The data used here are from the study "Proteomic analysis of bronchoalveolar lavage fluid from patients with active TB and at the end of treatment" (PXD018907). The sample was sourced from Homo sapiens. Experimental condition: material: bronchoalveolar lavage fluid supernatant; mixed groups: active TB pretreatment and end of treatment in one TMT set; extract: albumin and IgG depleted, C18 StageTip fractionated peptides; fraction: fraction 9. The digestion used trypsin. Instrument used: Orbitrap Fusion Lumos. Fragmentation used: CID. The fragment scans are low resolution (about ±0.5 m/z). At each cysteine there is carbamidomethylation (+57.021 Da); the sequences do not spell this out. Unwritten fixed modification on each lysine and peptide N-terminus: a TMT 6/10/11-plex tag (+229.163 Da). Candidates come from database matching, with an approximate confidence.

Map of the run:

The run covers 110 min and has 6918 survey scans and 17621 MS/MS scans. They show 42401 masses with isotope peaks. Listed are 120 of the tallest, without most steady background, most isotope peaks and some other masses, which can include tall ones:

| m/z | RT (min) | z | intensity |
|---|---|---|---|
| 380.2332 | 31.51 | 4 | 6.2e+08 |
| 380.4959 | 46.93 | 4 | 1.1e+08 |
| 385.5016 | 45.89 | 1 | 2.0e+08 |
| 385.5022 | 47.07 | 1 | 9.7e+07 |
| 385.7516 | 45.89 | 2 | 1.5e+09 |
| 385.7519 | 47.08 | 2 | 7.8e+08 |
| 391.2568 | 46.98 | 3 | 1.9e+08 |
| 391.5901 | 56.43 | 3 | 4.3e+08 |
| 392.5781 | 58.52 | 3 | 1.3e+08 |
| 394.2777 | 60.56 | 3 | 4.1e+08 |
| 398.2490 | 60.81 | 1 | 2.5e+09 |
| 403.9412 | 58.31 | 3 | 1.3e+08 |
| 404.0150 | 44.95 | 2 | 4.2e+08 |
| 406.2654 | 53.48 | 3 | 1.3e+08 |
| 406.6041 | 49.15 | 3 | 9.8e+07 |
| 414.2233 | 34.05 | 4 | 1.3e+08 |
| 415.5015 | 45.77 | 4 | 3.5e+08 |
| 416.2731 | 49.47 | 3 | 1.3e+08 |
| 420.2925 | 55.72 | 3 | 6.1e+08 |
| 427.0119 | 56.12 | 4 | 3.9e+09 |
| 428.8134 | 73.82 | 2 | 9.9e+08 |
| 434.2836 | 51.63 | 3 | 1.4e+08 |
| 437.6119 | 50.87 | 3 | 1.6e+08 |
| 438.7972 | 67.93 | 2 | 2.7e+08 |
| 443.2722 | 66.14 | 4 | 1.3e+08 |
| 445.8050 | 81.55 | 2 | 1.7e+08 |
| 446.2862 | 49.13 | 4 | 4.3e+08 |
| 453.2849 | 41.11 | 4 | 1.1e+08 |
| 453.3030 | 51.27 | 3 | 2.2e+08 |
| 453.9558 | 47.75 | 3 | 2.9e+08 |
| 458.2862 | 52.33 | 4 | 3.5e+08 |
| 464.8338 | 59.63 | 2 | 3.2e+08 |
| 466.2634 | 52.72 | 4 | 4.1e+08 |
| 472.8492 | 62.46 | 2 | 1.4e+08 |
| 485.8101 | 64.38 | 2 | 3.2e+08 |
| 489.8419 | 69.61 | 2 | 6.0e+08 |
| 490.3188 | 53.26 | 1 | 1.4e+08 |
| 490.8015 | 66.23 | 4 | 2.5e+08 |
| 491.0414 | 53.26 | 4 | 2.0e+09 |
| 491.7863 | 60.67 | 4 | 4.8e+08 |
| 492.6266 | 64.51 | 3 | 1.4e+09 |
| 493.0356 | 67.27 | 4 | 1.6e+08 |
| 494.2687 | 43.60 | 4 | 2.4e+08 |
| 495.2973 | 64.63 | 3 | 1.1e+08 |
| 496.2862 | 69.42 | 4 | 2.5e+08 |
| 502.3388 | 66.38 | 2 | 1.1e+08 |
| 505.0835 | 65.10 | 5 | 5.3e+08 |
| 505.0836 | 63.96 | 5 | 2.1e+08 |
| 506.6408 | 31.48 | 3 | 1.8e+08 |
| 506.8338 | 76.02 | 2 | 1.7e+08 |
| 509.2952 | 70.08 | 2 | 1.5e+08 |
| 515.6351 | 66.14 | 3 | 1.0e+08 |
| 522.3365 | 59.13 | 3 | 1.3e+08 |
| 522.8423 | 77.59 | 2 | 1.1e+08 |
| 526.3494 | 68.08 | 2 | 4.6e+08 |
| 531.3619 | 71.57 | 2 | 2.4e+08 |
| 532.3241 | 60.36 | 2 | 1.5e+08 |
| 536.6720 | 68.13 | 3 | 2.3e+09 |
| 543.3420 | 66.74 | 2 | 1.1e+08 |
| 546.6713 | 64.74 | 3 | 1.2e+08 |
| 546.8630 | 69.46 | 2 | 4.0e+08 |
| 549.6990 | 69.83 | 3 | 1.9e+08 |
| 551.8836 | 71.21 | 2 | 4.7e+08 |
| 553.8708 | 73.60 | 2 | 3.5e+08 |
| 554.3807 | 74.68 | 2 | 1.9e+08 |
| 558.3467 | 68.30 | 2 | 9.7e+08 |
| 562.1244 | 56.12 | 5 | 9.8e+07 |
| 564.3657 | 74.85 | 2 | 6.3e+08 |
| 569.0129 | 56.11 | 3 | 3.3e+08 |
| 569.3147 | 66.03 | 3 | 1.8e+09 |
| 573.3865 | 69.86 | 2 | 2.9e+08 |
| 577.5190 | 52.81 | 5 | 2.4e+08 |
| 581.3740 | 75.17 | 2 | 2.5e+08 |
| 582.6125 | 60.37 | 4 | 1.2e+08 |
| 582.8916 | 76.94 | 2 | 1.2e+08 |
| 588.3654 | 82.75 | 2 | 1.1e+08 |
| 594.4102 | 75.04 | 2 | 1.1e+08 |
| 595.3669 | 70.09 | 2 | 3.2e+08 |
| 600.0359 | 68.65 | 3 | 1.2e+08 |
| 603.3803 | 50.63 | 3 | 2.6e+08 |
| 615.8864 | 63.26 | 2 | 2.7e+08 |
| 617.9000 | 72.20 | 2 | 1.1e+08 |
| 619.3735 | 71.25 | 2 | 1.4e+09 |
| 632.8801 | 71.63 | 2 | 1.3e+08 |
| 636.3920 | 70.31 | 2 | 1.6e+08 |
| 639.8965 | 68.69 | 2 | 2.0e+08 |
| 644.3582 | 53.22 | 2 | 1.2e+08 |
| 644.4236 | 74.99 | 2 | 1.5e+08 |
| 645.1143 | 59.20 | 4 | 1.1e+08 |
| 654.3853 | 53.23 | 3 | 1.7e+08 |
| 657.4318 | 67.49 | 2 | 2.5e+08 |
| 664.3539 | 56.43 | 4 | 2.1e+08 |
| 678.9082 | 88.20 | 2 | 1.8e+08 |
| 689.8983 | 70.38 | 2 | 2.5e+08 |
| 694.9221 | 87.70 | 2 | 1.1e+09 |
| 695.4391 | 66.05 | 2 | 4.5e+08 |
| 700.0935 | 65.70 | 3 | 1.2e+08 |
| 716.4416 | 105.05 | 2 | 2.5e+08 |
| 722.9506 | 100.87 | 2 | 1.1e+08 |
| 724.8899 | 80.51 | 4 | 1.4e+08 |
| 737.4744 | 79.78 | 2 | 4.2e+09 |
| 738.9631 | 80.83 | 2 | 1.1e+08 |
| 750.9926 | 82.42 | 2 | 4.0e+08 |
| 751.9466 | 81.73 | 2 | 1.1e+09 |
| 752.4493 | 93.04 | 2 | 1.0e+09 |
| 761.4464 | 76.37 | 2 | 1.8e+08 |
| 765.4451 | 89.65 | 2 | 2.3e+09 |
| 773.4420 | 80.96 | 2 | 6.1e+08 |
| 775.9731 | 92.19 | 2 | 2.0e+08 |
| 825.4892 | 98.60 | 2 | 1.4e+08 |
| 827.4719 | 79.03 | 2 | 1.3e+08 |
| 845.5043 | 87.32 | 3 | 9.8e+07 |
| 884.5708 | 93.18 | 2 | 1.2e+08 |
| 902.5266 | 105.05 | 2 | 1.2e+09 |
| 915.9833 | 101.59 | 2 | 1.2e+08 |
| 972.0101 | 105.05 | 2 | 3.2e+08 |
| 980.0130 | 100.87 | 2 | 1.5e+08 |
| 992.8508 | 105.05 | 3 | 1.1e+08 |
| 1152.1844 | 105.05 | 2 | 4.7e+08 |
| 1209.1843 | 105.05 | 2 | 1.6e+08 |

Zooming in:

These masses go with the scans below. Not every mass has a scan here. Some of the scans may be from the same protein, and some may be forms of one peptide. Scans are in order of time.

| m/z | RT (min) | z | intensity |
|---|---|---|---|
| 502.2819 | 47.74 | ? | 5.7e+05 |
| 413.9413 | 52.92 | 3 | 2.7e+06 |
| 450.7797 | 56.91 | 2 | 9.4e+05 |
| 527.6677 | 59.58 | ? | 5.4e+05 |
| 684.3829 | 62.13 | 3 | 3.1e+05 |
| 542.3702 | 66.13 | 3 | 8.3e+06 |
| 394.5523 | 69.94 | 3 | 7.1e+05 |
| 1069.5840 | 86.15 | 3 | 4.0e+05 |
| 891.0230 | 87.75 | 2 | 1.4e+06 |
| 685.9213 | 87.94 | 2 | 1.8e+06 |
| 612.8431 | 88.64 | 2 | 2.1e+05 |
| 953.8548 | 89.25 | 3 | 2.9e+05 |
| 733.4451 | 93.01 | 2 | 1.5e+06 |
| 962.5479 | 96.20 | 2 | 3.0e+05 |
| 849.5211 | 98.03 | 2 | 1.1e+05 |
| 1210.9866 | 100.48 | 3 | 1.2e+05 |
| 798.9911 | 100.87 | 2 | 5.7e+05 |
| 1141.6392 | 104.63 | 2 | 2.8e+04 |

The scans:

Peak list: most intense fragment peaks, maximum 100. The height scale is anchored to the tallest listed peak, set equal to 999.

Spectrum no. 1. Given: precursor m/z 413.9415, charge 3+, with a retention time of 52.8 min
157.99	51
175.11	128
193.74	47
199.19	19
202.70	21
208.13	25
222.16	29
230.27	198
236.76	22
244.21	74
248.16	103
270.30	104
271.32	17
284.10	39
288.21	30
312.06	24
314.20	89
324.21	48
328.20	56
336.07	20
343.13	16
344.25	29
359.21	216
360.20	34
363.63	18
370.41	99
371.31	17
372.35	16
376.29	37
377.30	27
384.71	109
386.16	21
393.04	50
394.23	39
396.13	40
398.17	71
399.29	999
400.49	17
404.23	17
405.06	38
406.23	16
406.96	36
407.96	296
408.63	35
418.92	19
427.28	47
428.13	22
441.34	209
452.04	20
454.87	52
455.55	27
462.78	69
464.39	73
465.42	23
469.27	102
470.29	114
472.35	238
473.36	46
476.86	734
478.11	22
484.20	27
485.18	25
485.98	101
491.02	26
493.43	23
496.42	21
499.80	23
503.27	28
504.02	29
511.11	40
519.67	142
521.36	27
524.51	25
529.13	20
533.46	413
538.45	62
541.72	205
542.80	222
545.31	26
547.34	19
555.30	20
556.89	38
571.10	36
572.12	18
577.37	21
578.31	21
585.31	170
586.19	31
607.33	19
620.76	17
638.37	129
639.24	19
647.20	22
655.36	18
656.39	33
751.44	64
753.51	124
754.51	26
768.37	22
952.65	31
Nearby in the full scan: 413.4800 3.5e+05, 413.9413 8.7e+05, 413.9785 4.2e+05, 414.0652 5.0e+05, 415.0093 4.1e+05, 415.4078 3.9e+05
Possible sequences:
#1 RTPALIALR (prob. 99%)
Source protein: Aldo-keto reductase family 1 member C1 (AKR1C1, Q04828) (or a close relative)
Fragment annotation:
y1	175.11
y2	288.21
y3	359.21
y4	472.35
y4²⁺	236.76
y5	585.31
y6	656.39
y7	753.51
b4	655.36
b5²⁺	384.71
b6²⁺	441.34
b7	952.65
b7²⁺	476.86
b8²⁺	533.46
b2-H2O	469.27
b2-NH3	470.29
b4-NH3	638.37
parent-H2O³⁺	407.96
y3 M+1	360.20
y4 M+1	473.36
y5 M+1	586.19
b4-NH3 M+1	639.24
y7 M+1	754.51

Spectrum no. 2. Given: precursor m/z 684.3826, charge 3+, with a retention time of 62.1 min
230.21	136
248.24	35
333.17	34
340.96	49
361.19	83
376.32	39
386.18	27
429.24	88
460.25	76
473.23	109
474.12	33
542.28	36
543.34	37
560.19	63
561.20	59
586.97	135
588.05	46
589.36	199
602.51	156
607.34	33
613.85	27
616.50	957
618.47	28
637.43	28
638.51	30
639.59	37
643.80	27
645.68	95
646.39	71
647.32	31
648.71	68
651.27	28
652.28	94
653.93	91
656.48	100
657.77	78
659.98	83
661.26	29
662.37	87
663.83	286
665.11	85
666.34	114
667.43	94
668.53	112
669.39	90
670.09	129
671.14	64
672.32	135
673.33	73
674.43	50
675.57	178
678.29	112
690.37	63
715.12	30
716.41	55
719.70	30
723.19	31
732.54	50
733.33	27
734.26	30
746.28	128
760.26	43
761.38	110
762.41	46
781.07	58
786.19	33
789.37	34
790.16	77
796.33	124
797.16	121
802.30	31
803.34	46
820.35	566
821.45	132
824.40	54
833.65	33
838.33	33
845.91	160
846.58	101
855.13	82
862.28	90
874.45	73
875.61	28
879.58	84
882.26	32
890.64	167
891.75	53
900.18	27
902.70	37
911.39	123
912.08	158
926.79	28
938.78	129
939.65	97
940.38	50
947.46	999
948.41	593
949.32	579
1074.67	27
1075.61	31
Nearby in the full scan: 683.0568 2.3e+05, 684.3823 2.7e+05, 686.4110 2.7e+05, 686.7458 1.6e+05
Possible sequences:
#1 MVTEALKPYSSGGPR (prob. 99%)
Source protein: Glucose-6-phosphate isomerase (GPI, P06744)
Fragment annotation:
y4	386.18
y5	473.23
y6	560.19
y7	723.19
y8	820.35
y9²⁺	589.36
y13²⁺	796.33
y14²⁺	845.91
b1	361.19
b2	460.25
b4	690.37
b5	761.38
b6	874.45
b7²⁺	616.50
b8²⁺	665.11
b12²⁺	862.28
b13²⁺	890.64
y6-H2O	542.28
a1	333.17
a4	662.37
b4-H2O or y11-H2O²⁺	672.32
y12²⁺ or b9²⁺	746.28
y5 M+1	474.12
b5 M+1	762.41
y8 M+1	821.45
b6 M+1	875.61

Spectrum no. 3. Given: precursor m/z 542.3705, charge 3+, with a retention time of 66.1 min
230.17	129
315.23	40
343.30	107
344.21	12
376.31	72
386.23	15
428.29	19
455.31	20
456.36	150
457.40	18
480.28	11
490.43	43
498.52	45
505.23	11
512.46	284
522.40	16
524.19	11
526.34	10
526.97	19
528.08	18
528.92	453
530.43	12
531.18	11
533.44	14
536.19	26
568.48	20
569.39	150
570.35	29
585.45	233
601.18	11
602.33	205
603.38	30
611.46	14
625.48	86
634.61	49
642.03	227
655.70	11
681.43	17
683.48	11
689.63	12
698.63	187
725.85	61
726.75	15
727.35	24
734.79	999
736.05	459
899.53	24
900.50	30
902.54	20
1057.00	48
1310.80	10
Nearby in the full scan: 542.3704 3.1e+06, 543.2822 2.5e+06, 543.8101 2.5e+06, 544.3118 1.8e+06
Possible sequences:
#1 LLIKEPPK (prob. 95%)
Source protein: Pyrin (MEFV, O15553)
Fragment annotation:
y1	376.31
y6²⁺	585.45
y7²⁺	642.03
b1	343.30
b2	456.36
b3	569.39
b7²⁺	625.48
a1	315.23
b2 M+1	457.40

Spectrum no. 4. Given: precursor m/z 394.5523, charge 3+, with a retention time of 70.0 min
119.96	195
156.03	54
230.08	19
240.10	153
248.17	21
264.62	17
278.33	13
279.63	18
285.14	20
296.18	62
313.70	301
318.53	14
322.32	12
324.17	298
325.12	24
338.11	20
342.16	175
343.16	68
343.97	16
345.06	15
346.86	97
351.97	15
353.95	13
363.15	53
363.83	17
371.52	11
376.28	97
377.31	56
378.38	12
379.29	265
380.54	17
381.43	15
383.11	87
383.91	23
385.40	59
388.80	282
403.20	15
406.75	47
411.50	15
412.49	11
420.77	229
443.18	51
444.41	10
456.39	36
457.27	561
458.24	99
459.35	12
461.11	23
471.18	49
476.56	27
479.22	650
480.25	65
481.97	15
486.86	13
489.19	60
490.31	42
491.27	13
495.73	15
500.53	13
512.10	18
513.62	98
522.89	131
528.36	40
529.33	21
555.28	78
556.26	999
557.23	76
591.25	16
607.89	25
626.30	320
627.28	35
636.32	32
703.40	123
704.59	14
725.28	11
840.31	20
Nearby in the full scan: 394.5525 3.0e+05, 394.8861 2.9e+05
Possible sequences:
#1 LNVFHWH (prob. 99%)
Source protein: Beta-hexosaminidase subunit alpha (HEXA, P06865)
Fragment annotation:
y1	156.03
y2	342.16
y3	479.22
y3²⁺	240.10
y4	626.30
y4²⁺	313.70
y5²⁺	363.15
b2	457.27
b3	556.26
b4	703.40
b6²⁺	513.62
y2-H2O	324.17
a3	528.36
parent-H2O³⁺	388.80
imm F	119.96
b2 M+1	458.24
y3 M+1	480.25
b3 M+1	557.23
y4 M+1	627.28
b4 M+1	704.59

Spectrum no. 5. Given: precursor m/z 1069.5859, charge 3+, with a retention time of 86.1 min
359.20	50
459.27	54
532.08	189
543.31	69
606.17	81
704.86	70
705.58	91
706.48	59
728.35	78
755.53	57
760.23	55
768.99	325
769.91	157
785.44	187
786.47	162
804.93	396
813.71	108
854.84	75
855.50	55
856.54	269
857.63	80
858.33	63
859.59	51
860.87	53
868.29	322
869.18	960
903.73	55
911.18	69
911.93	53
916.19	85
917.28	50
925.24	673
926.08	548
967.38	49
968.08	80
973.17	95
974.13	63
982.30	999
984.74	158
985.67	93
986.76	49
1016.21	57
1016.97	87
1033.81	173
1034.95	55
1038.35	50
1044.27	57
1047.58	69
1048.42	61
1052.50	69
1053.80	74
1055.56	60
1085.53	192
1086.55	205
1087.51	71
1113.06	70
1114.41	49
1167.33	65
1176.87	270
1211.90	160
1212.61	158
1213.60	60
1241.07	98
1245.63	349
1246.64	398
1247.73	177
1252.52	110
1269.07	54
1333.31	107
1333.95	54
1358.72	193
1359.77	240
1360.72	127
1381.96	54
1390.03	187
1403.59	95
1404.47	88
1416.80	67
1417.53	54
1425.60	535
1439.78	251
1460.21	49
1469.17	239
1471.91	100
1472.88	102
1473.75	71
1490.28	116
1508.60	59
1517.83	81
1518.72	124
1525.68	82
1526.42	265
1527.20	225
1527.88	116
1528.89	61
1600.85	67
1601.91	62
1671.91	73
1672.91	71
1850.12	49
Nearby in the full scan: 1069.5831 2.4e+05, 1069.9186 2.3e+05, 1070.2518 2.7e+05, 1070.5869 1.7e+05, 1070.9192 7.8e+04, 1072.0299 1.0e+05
Possible sequences:
#1 TAGFVKPFTEAQLLCTQAGGQLASPR (prob. 99%)
Source protein: Pulmonary surfactant-associated protein D (SFTPD, P35247)
Fragment annotation:
y3	359.20
y5	543.31
y7	728.35
y8	785.44
y9	856.54
y11	1085.53
y12	1245.63
y13	1358.72
y14	1471.91
y24²⁺	1403.59
b3	459.27
b5	705.58
b6²⁺	532.08
b10²⁺	768.99
b11²⁺	804.93
b13²⁺	925.24
b18²⁺	1211.90
b13-H2O²⁺	916.19
y22³⁺ or b12²⁺	868.29
y9 M+1	857.63
y14 M+1	1472.88

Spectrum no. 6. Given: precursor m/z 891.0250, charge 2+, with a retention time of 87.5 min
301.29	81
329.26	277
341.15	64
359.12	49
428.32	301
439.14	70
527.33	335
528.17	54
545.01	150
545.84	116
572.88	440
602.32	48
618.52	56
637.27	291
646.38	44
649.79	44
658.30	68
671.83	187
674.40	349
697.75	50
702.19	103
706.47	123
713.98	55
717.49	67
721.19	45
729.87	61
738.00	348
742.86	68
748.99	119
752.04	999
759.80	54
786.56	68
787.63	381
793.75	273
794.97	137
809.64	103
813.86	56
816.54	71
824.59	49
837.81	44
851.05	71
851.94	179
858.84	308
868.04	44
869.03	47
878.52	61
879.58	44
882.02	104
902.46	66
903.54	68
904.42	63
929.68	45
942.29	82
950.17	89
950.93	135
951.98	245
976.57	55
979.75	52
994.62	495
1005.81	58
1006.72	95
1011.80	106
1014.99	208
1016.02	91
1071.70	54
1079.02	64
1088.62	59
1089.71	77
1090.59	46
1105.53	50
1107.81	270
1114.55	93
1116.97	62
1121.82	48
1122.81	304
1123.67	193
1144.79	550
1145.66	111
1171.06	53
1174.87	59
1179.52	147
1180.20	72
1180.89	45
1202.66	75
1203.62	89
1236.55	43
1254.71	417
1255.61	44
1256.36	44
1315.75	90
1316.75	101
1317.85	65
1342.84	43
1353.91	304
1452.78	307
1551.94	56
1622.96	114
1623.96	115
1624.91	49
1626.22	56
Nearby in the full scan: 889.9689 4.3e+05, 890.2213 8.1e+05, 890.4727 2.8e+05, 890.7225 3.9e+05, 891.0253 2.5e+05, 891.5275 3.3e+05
Possible sequences:
#1 VVVFIKPTCPY (prob. 99%)
Source protein: Glutaredoxin-1 (GLRX, P35754)
Fragment annotation:
y3	439.14
y5	637.27
y6	994.62
y7	1107.81
y8	1254.71
y9	1353.91
y10	1452.78
b1	329.26
b2	428.32
b3	527.33
b4	674.40
b5	787.63
b6	1144.79
b6²⁺	572.88
b8	1342.84
b9²⁺	752.04
y6-H2O	976.57
y7-H2O	1089.71
y8-H2O	1236.55
a1	301.29
a4	646.38
parent-H2O²⁺	882.02
b3 M+1	528.17
b6 M+1	1145.66
y8 M+1	1255.61

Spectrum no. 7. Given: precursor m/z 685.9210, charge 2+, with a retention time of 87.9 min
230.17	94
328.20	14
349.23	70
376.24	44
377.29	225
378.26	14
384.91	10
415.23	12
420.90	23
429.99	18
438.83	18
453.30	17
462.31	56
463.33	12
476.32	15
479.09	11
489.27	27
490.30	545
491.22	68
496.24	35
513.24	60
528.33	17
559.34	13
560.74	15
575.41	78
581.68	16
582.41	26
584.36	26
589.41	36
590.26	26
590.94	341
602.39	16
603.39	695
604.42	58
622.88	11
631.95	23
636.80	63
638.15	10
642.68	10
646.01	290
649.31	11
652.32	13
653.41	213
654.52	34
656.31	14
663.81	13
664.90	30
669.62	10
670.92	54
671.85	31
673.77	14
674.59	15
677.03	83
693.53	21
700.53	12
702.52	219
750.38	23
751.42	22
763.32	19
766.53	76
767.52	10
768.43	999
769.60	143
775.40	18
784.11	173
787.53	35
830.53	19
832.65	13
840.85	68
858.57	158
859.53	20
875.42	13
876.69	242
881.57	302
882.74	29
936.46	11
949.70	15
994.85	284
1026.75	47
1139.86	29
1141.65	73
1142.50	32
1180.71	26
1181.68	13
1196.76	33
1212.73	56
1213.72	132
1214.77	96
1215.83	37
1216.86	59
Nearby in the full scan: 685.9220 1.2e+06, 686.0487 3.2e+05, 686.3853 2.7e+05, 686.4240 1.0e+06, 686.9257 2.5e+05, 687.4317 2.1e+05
Possible sequences:
#1 FLLPSAPALGR (prob. 99%)
Source protein: Choline transporter-like protein 4 (SLC44A4, Q53GD3)
Fragment annotation:
y6	584.36
y8	768.43
y9	881.57
b1	377.29
b2	490.30
b3	603.39
b5	787.53
b6	858.57
b8	1026.75
b9	1139.86
b10	1196.76
y5-NH3	496.24
y7-H2O	653.41
y8-H2O	750.38
a1	349.23
a2	462.31
a3	575.41
parent-H2O²⁺	677.03
b1 M+1	378.26
b2 M+1	491.22
b3 M+1	604.42
y7-H2O M+1	654.52
y8 M+1	769.60
b6 M+1	859.53
y9 M+1	882.74

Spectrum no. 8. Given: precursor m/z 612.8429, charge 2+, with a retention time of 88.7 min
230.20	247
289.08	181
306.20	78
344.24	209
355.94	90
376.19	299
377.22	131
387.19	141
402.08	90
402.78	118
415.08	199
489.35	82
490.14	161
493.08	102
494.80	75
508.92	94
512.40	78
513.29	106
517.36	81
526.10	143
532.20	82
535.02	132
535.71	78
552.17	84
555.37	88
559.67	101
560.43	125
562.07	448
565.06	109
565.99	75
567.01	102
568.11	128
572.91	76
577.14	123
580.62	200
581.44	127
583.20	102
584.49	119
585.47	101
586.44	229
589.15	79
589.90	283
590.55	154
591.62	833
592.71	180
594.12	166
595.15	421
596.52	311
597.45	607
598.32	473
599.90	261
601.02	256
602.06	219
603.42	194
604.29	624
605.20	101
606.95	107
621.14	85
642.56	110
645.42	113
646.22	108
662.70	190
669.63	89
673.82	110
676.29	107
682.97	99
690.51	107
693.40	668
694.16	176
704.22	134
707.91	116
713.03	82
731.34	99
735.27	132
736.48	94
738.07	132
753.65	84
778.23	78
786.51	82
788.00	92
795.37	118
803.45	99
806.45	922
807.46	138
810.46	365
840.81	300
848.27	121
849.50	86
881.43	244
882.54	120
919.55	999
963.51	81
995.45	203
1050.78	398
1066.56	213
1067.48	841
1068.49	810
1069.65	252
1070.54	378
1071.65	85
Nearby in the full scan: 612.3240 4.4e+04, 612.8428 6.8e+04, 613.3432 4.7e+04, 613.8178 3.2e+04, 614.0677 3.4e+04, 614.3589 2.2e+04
Possible sequences:
#1 NAFMLLMR (prob. 98%)
Source protein: Choline transporter-like protein 4 (SLC44A4, Q53GD3)
Fragment annotation:
y2	306.20
y6	810.46
y7	881.43
b1	344.24
b4	693.40
b5	806.45
b6	919.55
a2	387.19
parent-H2O²⁺	604.29
b5 M+1	807.46
y7 M+1	882.54

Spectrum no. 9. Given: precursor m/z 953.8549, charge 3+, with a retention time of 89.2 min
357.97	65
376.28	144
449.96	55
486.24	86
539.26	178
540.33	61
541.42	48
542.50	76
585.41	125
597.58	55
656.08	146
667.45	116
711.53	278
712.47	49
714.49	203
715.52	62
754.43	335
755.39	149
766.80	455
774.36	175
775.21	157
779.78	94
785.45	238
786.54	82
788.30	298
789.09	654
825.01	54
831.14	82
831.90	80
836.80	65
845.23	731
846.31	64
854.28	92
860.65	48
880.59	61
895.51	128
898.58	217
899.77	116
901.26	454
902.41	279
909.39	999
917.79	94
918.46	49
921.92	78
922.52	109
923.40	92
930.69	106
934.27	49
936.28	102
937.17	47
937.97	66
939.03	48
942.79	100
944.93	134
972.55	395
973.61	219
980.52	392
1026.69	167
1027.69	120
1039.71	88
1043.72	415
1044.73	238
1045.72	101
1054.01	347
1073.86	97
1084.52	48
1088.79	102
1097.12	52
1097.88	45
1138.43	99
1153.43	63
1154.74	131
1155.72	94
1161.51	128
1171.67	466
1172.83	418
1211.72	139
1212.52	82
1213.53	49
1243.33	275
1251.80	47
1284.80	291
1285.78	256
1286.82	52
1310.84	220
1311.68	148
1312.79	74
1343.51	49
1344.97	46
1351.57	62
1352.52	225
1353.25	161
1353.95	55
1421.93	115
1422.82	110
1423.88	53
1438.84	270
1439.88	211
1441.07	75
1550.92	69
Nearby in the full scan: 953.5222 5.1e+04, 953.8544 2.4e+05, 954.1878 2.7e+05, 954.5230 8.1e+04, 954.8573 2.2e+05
Possible sequences:
#1 QQVEALQGQVQHLQAAFSQYK (prob. 99%)
Source protein: Pulmonary surfactant-associated protein D (SFTPD, P35247)
Fragment annotation:
y1	376.28
y2	539.26
y3	667.45
y4	754.43
y6	972.55
y7	1043.72
y8	1171.67
y9	1284.80
y10	1421.93
y10²⁺	711.53
y12²⁺	825.01
y14²⁺	917.79
y17²⁺	1073.86
y18²⁺	1138.43
y20²⁺	1251.80
b2	486.24
b3	585.41
b4	714.49
b5	785.45
b6	898.58
b7	1026.69
b9	1211.72
b10	1310.84
b10²⁺	656.08
b11	1438.84
b13²⁺	845.23
b14²⁺	909.39
b16²⁺	980.52
b17²⁺	1054.01
b18²⁺	1097.12
y2 M+1	540.33
b4 M+1	715.52
y4 M+1	755.39
b5 M+1	786.54
b6 M+1	899.77
y6 M+1	973.61
b7 M+1	1027.69
y7 M+1	1044.73
y8 M+1	1172.83
b9 M+1	1212.52
y9 M+1	1285.78
b10 M+1	1311.68
y10 M+1	1422.82
b11 M+1	1439.88

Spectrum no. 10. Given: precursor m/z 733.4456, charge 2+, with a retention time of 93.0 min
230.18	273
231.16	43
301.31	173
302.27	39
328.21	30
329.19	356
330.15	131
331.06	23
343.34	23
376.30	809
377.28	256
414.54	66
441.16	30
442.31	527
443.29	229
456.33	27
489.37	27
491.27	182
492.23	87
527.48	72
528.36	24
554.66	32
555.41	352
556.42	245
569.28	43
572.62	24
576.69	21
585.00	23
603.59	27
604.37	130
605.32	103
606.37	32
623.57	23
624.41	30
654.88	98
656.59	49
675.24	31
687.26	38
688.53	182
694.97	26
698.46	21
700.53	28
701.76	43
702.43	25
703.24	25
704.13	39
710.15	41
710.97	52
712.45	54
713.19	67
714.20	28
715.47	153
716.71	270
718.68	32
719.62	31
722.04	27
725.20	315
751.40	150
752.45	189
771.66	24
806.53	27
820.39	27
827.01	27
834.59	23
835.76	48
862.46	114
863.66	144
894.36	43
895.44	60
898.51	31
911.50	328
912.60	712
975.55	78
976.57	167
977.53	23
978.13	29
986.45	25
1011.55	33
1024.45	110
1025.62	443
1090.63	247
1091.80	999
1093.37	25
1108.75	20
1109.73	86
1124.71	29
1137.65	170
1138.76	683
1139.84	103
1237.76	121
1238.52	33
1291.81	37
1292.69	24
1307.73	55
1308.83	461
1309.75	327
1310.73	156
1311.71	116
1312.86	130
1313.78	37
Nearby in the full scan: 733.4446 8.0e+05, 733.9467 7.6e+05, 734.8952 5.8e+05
Possible sequences:
#1 VLICFIDK (prob. 99%)
Source protein: HLA class II histocompatibility antigen, DR alpha chain (HLA-DRA, P01903)
Fragment annotation:
y1	376.30
y2	491.27
y3	604.37
y4	751.40
y5	911.50
y6	1024.45
y7	1137.65
y7²⁺	569.28
b1	329.19
b2	442.31
b3	555.41
b4	715.47
b5	862.46
b6	975.55
b7	1090.63
a1	301.31
a3	527.48
y1 M+1	377.28

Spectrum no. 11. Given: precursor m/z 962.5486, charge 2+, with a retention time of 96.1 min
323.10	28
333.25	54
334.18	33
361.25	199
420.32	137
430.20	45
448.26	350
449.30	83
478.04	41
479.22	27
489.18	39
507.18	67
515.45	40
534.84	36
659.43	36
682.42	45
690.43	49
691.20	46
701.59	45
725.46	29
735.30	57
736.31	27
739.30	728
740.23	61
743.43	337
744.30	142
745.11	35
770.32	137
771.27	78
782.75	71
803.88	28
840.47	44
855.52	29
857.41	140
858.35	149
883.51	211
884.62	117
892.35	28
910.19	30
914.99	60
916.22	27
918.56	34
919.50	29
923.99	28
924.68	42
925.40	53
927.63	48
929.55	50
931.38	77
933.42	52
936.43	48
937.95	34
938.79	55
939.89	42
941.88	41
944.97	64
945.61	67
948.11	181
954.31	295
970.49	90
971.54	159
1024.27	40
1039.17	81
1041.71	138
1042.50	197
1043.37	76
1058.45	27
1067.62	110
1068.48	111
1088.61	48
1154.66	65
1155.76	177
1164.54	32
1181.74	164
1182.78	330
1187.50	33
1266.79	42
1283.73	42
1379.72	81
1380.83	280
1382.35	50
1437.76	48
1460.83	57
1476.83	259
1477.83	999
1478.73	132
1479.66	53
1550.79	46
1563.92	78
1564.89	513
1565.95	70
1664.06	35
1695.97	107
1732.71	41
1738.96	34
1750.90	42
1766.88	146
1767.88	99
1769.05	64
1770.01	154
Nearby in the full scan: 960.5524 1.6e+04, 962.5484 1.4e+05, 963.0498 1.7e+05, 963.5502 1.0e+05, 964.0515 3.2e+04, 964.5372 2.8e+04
Possible sequences:
#1 MSPPQLALNPSALLSR (prob. 98%)
Source protein: Fetuin-B (FETUB, Q9UGM5)
Fragment annotation:
y7	743.43
y8	857.41
y9	970.49
y10	1041.71
y11	1154.66
y13	1379.72
y13²⁺	690.43
y14	1476.83
y14²⁺	739.30
y15	1563.92
b1	361.25
b2	448.26
b5	770.32
b6	883.51
b8	1067.62
b9	1181.74
y7-H2O	725.46
y8-NH3	840.47
b2-H2O	430.20
b7-H2O	936.43
b9-NH3	1164.54
a1	333.25
a2	420.32
a6	855.52
b2 M+1	449.30
y7 M+1	744.30
b5 M+1	771.27
b6 M+1	884.62

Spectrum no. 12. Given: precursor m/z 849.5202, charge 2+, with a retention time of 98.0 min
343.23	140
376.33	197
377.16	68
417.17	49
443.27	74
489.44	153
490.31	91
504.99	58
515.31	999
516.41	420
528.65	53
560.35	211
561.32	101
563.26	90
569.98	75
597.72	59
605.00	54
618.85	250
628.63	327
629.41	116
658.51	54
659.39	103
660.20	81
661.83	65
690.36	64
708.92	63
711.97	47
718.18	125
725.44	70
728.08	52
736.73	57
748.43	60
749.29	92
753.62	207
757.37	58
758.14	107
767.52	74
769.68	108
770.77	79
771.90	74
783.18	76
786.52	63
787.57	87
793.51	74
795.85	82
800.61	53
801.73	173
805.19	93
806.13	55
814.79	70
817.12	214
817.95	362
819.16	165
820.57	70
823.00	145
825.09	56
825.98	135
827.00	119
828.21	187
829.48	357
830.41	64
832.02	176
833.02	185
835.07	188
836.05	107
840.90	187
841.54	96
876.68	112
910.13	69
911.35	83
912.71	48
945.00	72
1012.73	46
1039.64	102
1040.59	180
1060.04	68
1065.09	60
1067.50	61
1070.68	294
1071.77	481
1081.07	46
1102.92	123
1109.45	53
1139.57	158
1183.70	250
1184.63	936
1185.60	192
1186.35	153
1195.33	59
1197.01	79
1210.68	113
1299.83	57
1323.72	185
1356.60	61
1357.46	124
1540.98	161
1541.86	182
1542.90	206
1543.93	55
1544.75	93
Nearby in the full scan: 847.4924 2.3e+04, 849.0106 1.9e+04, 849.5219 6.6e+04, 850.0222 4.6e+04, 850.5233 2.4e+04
Possible sequences:
#1 LGDLPWQVAIK (prob. 99%)
Source protein: Complement factor I (CFI, P05156)
Fragment annotation:
y1	376.33
y2	489.44
y3	560.35
y4	659.39
y5	787.57
y7	1070.68
y8	1183.70
b1	343.23
b3	515.31
b5	725.44
b7	1039.64
y1 M+1	377.16
b3 M+1	516.41
y3 M+1	561.32

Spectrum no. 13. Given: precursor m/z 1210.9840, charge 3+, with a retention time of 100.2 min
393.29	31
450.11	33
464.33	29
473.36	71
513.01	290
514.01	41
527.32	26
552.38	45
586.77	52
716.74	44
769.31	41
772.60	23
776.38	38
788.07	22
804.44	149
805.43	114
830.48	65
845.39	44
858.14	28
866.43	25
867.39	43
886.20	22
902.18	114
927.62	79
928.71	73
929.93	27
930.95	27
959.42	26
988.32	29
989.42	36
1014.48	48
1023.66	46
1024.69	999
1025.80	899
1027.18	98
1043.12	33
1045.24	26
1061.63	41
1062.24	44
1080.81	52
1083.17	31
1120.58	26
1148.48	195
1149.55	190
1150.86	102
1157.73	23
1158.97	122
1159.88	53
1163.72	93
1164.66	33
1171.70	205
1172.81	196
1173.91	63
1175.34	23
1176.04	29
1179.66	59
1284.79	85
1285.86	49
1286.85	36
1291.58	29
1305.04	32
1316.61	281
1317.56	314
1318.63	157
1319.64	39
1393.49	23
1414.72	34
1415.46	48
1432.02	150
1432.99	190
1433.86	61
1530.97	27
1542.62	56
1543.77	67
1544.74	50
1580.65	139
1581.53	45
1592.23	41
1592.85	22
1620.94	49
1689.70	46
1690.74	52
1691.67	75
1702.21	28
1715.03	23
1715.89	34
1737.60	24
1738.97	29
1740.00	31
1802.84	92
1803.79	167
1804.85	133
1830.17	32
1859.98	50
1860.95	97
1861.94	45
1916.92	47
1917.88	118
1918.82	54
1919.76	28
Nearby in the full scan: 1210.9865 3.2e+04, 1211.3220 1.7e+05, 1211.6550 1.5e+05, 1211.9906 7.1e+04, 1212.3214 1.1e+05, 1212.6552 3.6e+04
Possible sequences:
#1 YGPPCPSCPAPEFLGGPSVFLFPPKPK (prob. 99%)
Source protein: Immunoglobulin heavy constant gamma 4 (IGHG4, P01861)
Fragment annotation:
y2	473.36
y4	927.62
y4²⁺	464.33
y5	1024.69
y5²⁺	513.01
y6	1171.70
y7	1284.79
y8	1432.02
y9	1530.97
y11	1715.03
y15²⁺	1045.24
b1	393.29
b5	804.44
b8	1148.48
b10	1316.61
b12	1542.62
b13	1689.70
b13²⁺	845.39
b14	1802.84
b14²⁺	902.18
b15	1859.98
b16	1916.92
a5	776.38
y7 M+1	1285.86
b12 M+1	1543.77
b13 M+1	1690.74

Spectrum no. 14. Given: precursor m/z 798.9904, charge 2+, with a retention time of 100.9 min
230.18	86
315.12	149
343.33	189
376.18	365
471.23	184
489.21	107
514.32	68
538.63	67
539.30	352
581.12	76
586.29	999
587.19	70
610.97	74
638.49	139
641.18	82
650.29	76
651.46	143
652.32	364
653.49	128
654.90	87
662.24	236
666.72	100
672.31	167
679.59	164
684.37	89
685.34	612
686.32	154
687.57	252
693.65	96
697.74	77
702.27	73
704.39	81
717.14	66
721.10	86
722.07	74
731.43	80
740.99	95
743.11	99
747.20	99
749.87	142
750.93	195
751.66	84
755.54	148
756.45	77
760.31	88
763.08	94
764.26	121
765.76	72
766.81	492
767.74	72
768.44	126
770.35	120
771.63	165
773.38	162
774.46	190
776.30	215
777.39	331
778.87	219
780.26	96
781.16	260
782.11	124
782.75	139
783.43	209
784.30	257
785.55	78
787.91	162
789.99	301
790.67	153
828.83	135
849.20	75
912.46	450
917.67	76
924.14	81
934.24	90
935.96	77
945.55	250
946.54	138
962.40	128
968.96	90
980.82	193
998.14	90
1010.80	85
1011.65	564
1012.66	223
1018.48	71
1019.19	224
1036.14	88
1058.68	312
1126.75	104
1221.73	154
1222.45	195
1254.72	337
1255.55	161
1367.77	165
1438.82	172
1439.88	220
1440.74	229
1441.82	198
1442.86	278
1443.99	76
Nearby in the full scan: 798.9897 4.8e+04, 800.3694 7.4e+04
Possible sequences:
#1 IQDVLFLYK (prob. 99%)
Source protein: Protein FAM234A (FAM234A, Q9H0X4)
Fragment annotation:
y1	376.18
y2	539.30
y3	652.32
y5	912.46
y6	1011.65
y7	1126.75
y8	1254.72
b1	343.33
b2	471.23
b3	586.29
b4	685.34
b6	945.55
b7	1058.68
b8	1221.73
a1	315.12
a6	917.67
parent-H2O²⁺	789.99
b3 M+1	587.19
y3 M+1	653.49
b4 M+1	686.32
b6 M+1	946.54
y6 M+1	1012.66
y8 M+1	1255.55

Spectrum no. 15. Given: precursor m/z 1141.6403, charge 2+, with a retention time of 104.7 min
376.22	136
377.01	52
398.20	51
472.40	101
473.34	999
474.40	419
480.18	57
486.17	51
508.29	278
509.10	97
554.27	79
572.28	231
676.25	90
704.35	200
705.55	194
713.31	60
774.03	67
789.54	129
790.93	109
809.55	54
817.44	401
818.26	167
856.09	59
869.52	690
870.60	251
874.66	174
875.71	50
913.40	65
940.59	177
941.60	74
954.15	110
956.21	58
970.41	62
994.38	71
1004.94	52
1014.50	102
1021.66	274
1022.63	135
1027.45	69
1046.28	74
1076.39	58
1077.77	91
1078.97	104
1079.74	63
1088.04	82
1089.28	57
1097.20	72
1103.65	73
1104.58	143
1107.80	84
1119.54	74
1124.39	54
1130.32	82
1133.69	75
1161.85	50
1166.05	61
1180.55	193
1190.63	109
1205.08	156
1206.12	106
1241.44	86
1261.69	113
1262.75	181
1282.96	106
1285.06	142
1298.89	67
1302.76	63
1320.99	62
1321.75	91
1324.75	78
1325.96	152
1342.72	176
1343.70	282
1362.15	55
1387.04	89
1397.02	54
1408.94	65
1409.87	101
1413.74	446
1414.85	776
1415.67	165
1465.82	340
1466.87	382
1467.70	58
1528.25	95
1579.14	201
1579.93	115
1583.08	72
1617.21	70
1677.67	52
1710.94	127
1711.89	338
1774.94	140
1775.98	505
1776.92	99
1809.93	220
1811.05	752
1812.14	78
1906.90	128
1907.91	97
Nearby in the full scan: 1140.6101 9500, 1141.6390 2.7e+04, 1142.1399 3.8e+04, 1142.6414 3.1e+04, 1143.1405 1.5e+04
Possible sequences:
#1 FMPVLGFGTYAPAEVPK (prob. 99%)
Source protein: Aldo-keto reductase family 1 member C1 (AKR1C1, Q04828) (or a close relative)
Fragment annotation:
y1	376.22
y2	473.34
y3	572.28
y6	869.52
y7	940.59
y8	1103.65
y10	1261.69
y12	1465.82
y15	1774.94
b2	508.29
b4	704.35
b5	817.44
b6	874.66
b7	1021.66
b10	1342.72
b11	1413.74
b14	1710.94
b15	1809.93
b16	1906.90
b10-H2O	1324.75
a2	480.18
a5	789.54
y2 M+1	474.40
b2 M+1	509.10
b5 M+1	818.26
y6 M+1	870.60
b6 M+1	875.71
y7 M+1	941.60
b7 M+1	1022.63
y12 M+1	1466.87
b16 M+1	1907.91

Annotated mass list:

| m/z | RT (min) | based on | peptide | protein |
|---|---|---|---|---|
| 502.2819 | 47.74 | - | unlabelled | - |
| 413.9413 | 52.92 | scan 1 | RTPALIALR | AKR1C1 (or a close relative) |
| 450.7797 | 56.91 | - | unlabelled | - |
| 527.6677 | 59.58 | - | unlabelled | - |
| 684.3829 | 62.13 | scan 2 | MVTEALKPYSSGGPR | GPI |
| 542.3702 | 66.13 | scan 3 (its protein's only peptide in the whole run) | LLIKEPPK | MEFV (rests on one peptide) |
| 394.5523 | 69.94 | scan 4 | LNVFHWH | HEXA |
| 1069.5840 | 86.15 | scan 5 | TAGFVKPFTEAQLLCTQAGGQLASPR | SFTPD |
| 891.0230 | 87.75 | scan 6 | VVVFIKPTCPY | GLRX |
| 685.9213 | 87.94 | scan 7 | FLLPSAPALGR | SLC44A4 |
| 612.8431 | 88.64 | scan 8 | NAFMLLMR | SLC44A4 |
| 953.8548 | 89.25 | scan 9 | QQVEALQGQVQHLQAAFSQYK | SFTPD |
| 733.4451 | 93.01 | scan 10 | VLICFIDK | HLA-DRA |
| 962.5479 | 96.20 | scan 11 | MSPPQLALNPSALLSR | FETUB |
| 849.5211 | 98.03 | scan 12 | LGDLPWQVAIK | CFI |
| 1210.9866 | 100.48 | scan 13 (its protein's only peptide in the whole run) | YGPPCPSCPAPEFLGGPSVFLFPPKPK | IGHG4 (rests on one peptide) |
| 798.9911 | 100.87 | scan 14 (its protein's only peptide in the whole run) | IQDVLFLYK | FAM234A (rests on one peptide) |
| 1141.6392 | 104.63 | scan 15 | FMPVLGFGTYAPAEVPK | AKR1C1 (or a close relative) |

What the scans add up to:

- Scans 1 and 15: 2 peptides of Aldo-keto reductase family 1 member C1 (AKR1C1, Q04828). These scans cover residues 15-31 and 250-258 of its 323 residues. Each could also come from a close relative.
- Scans 5 and 9: 2 peptides of Pulmonary surfactant-associated protein D (SFTPD, P35247). These scans cover residues 229-249 and 267-292 of its 375 residues.
- Scans 7 and 8: 2 peptides of Choline transporter-like protein 4 (SLC44A4, Q53GD3). These scans cover residues 170-180 and 576-583 of its 710 residues.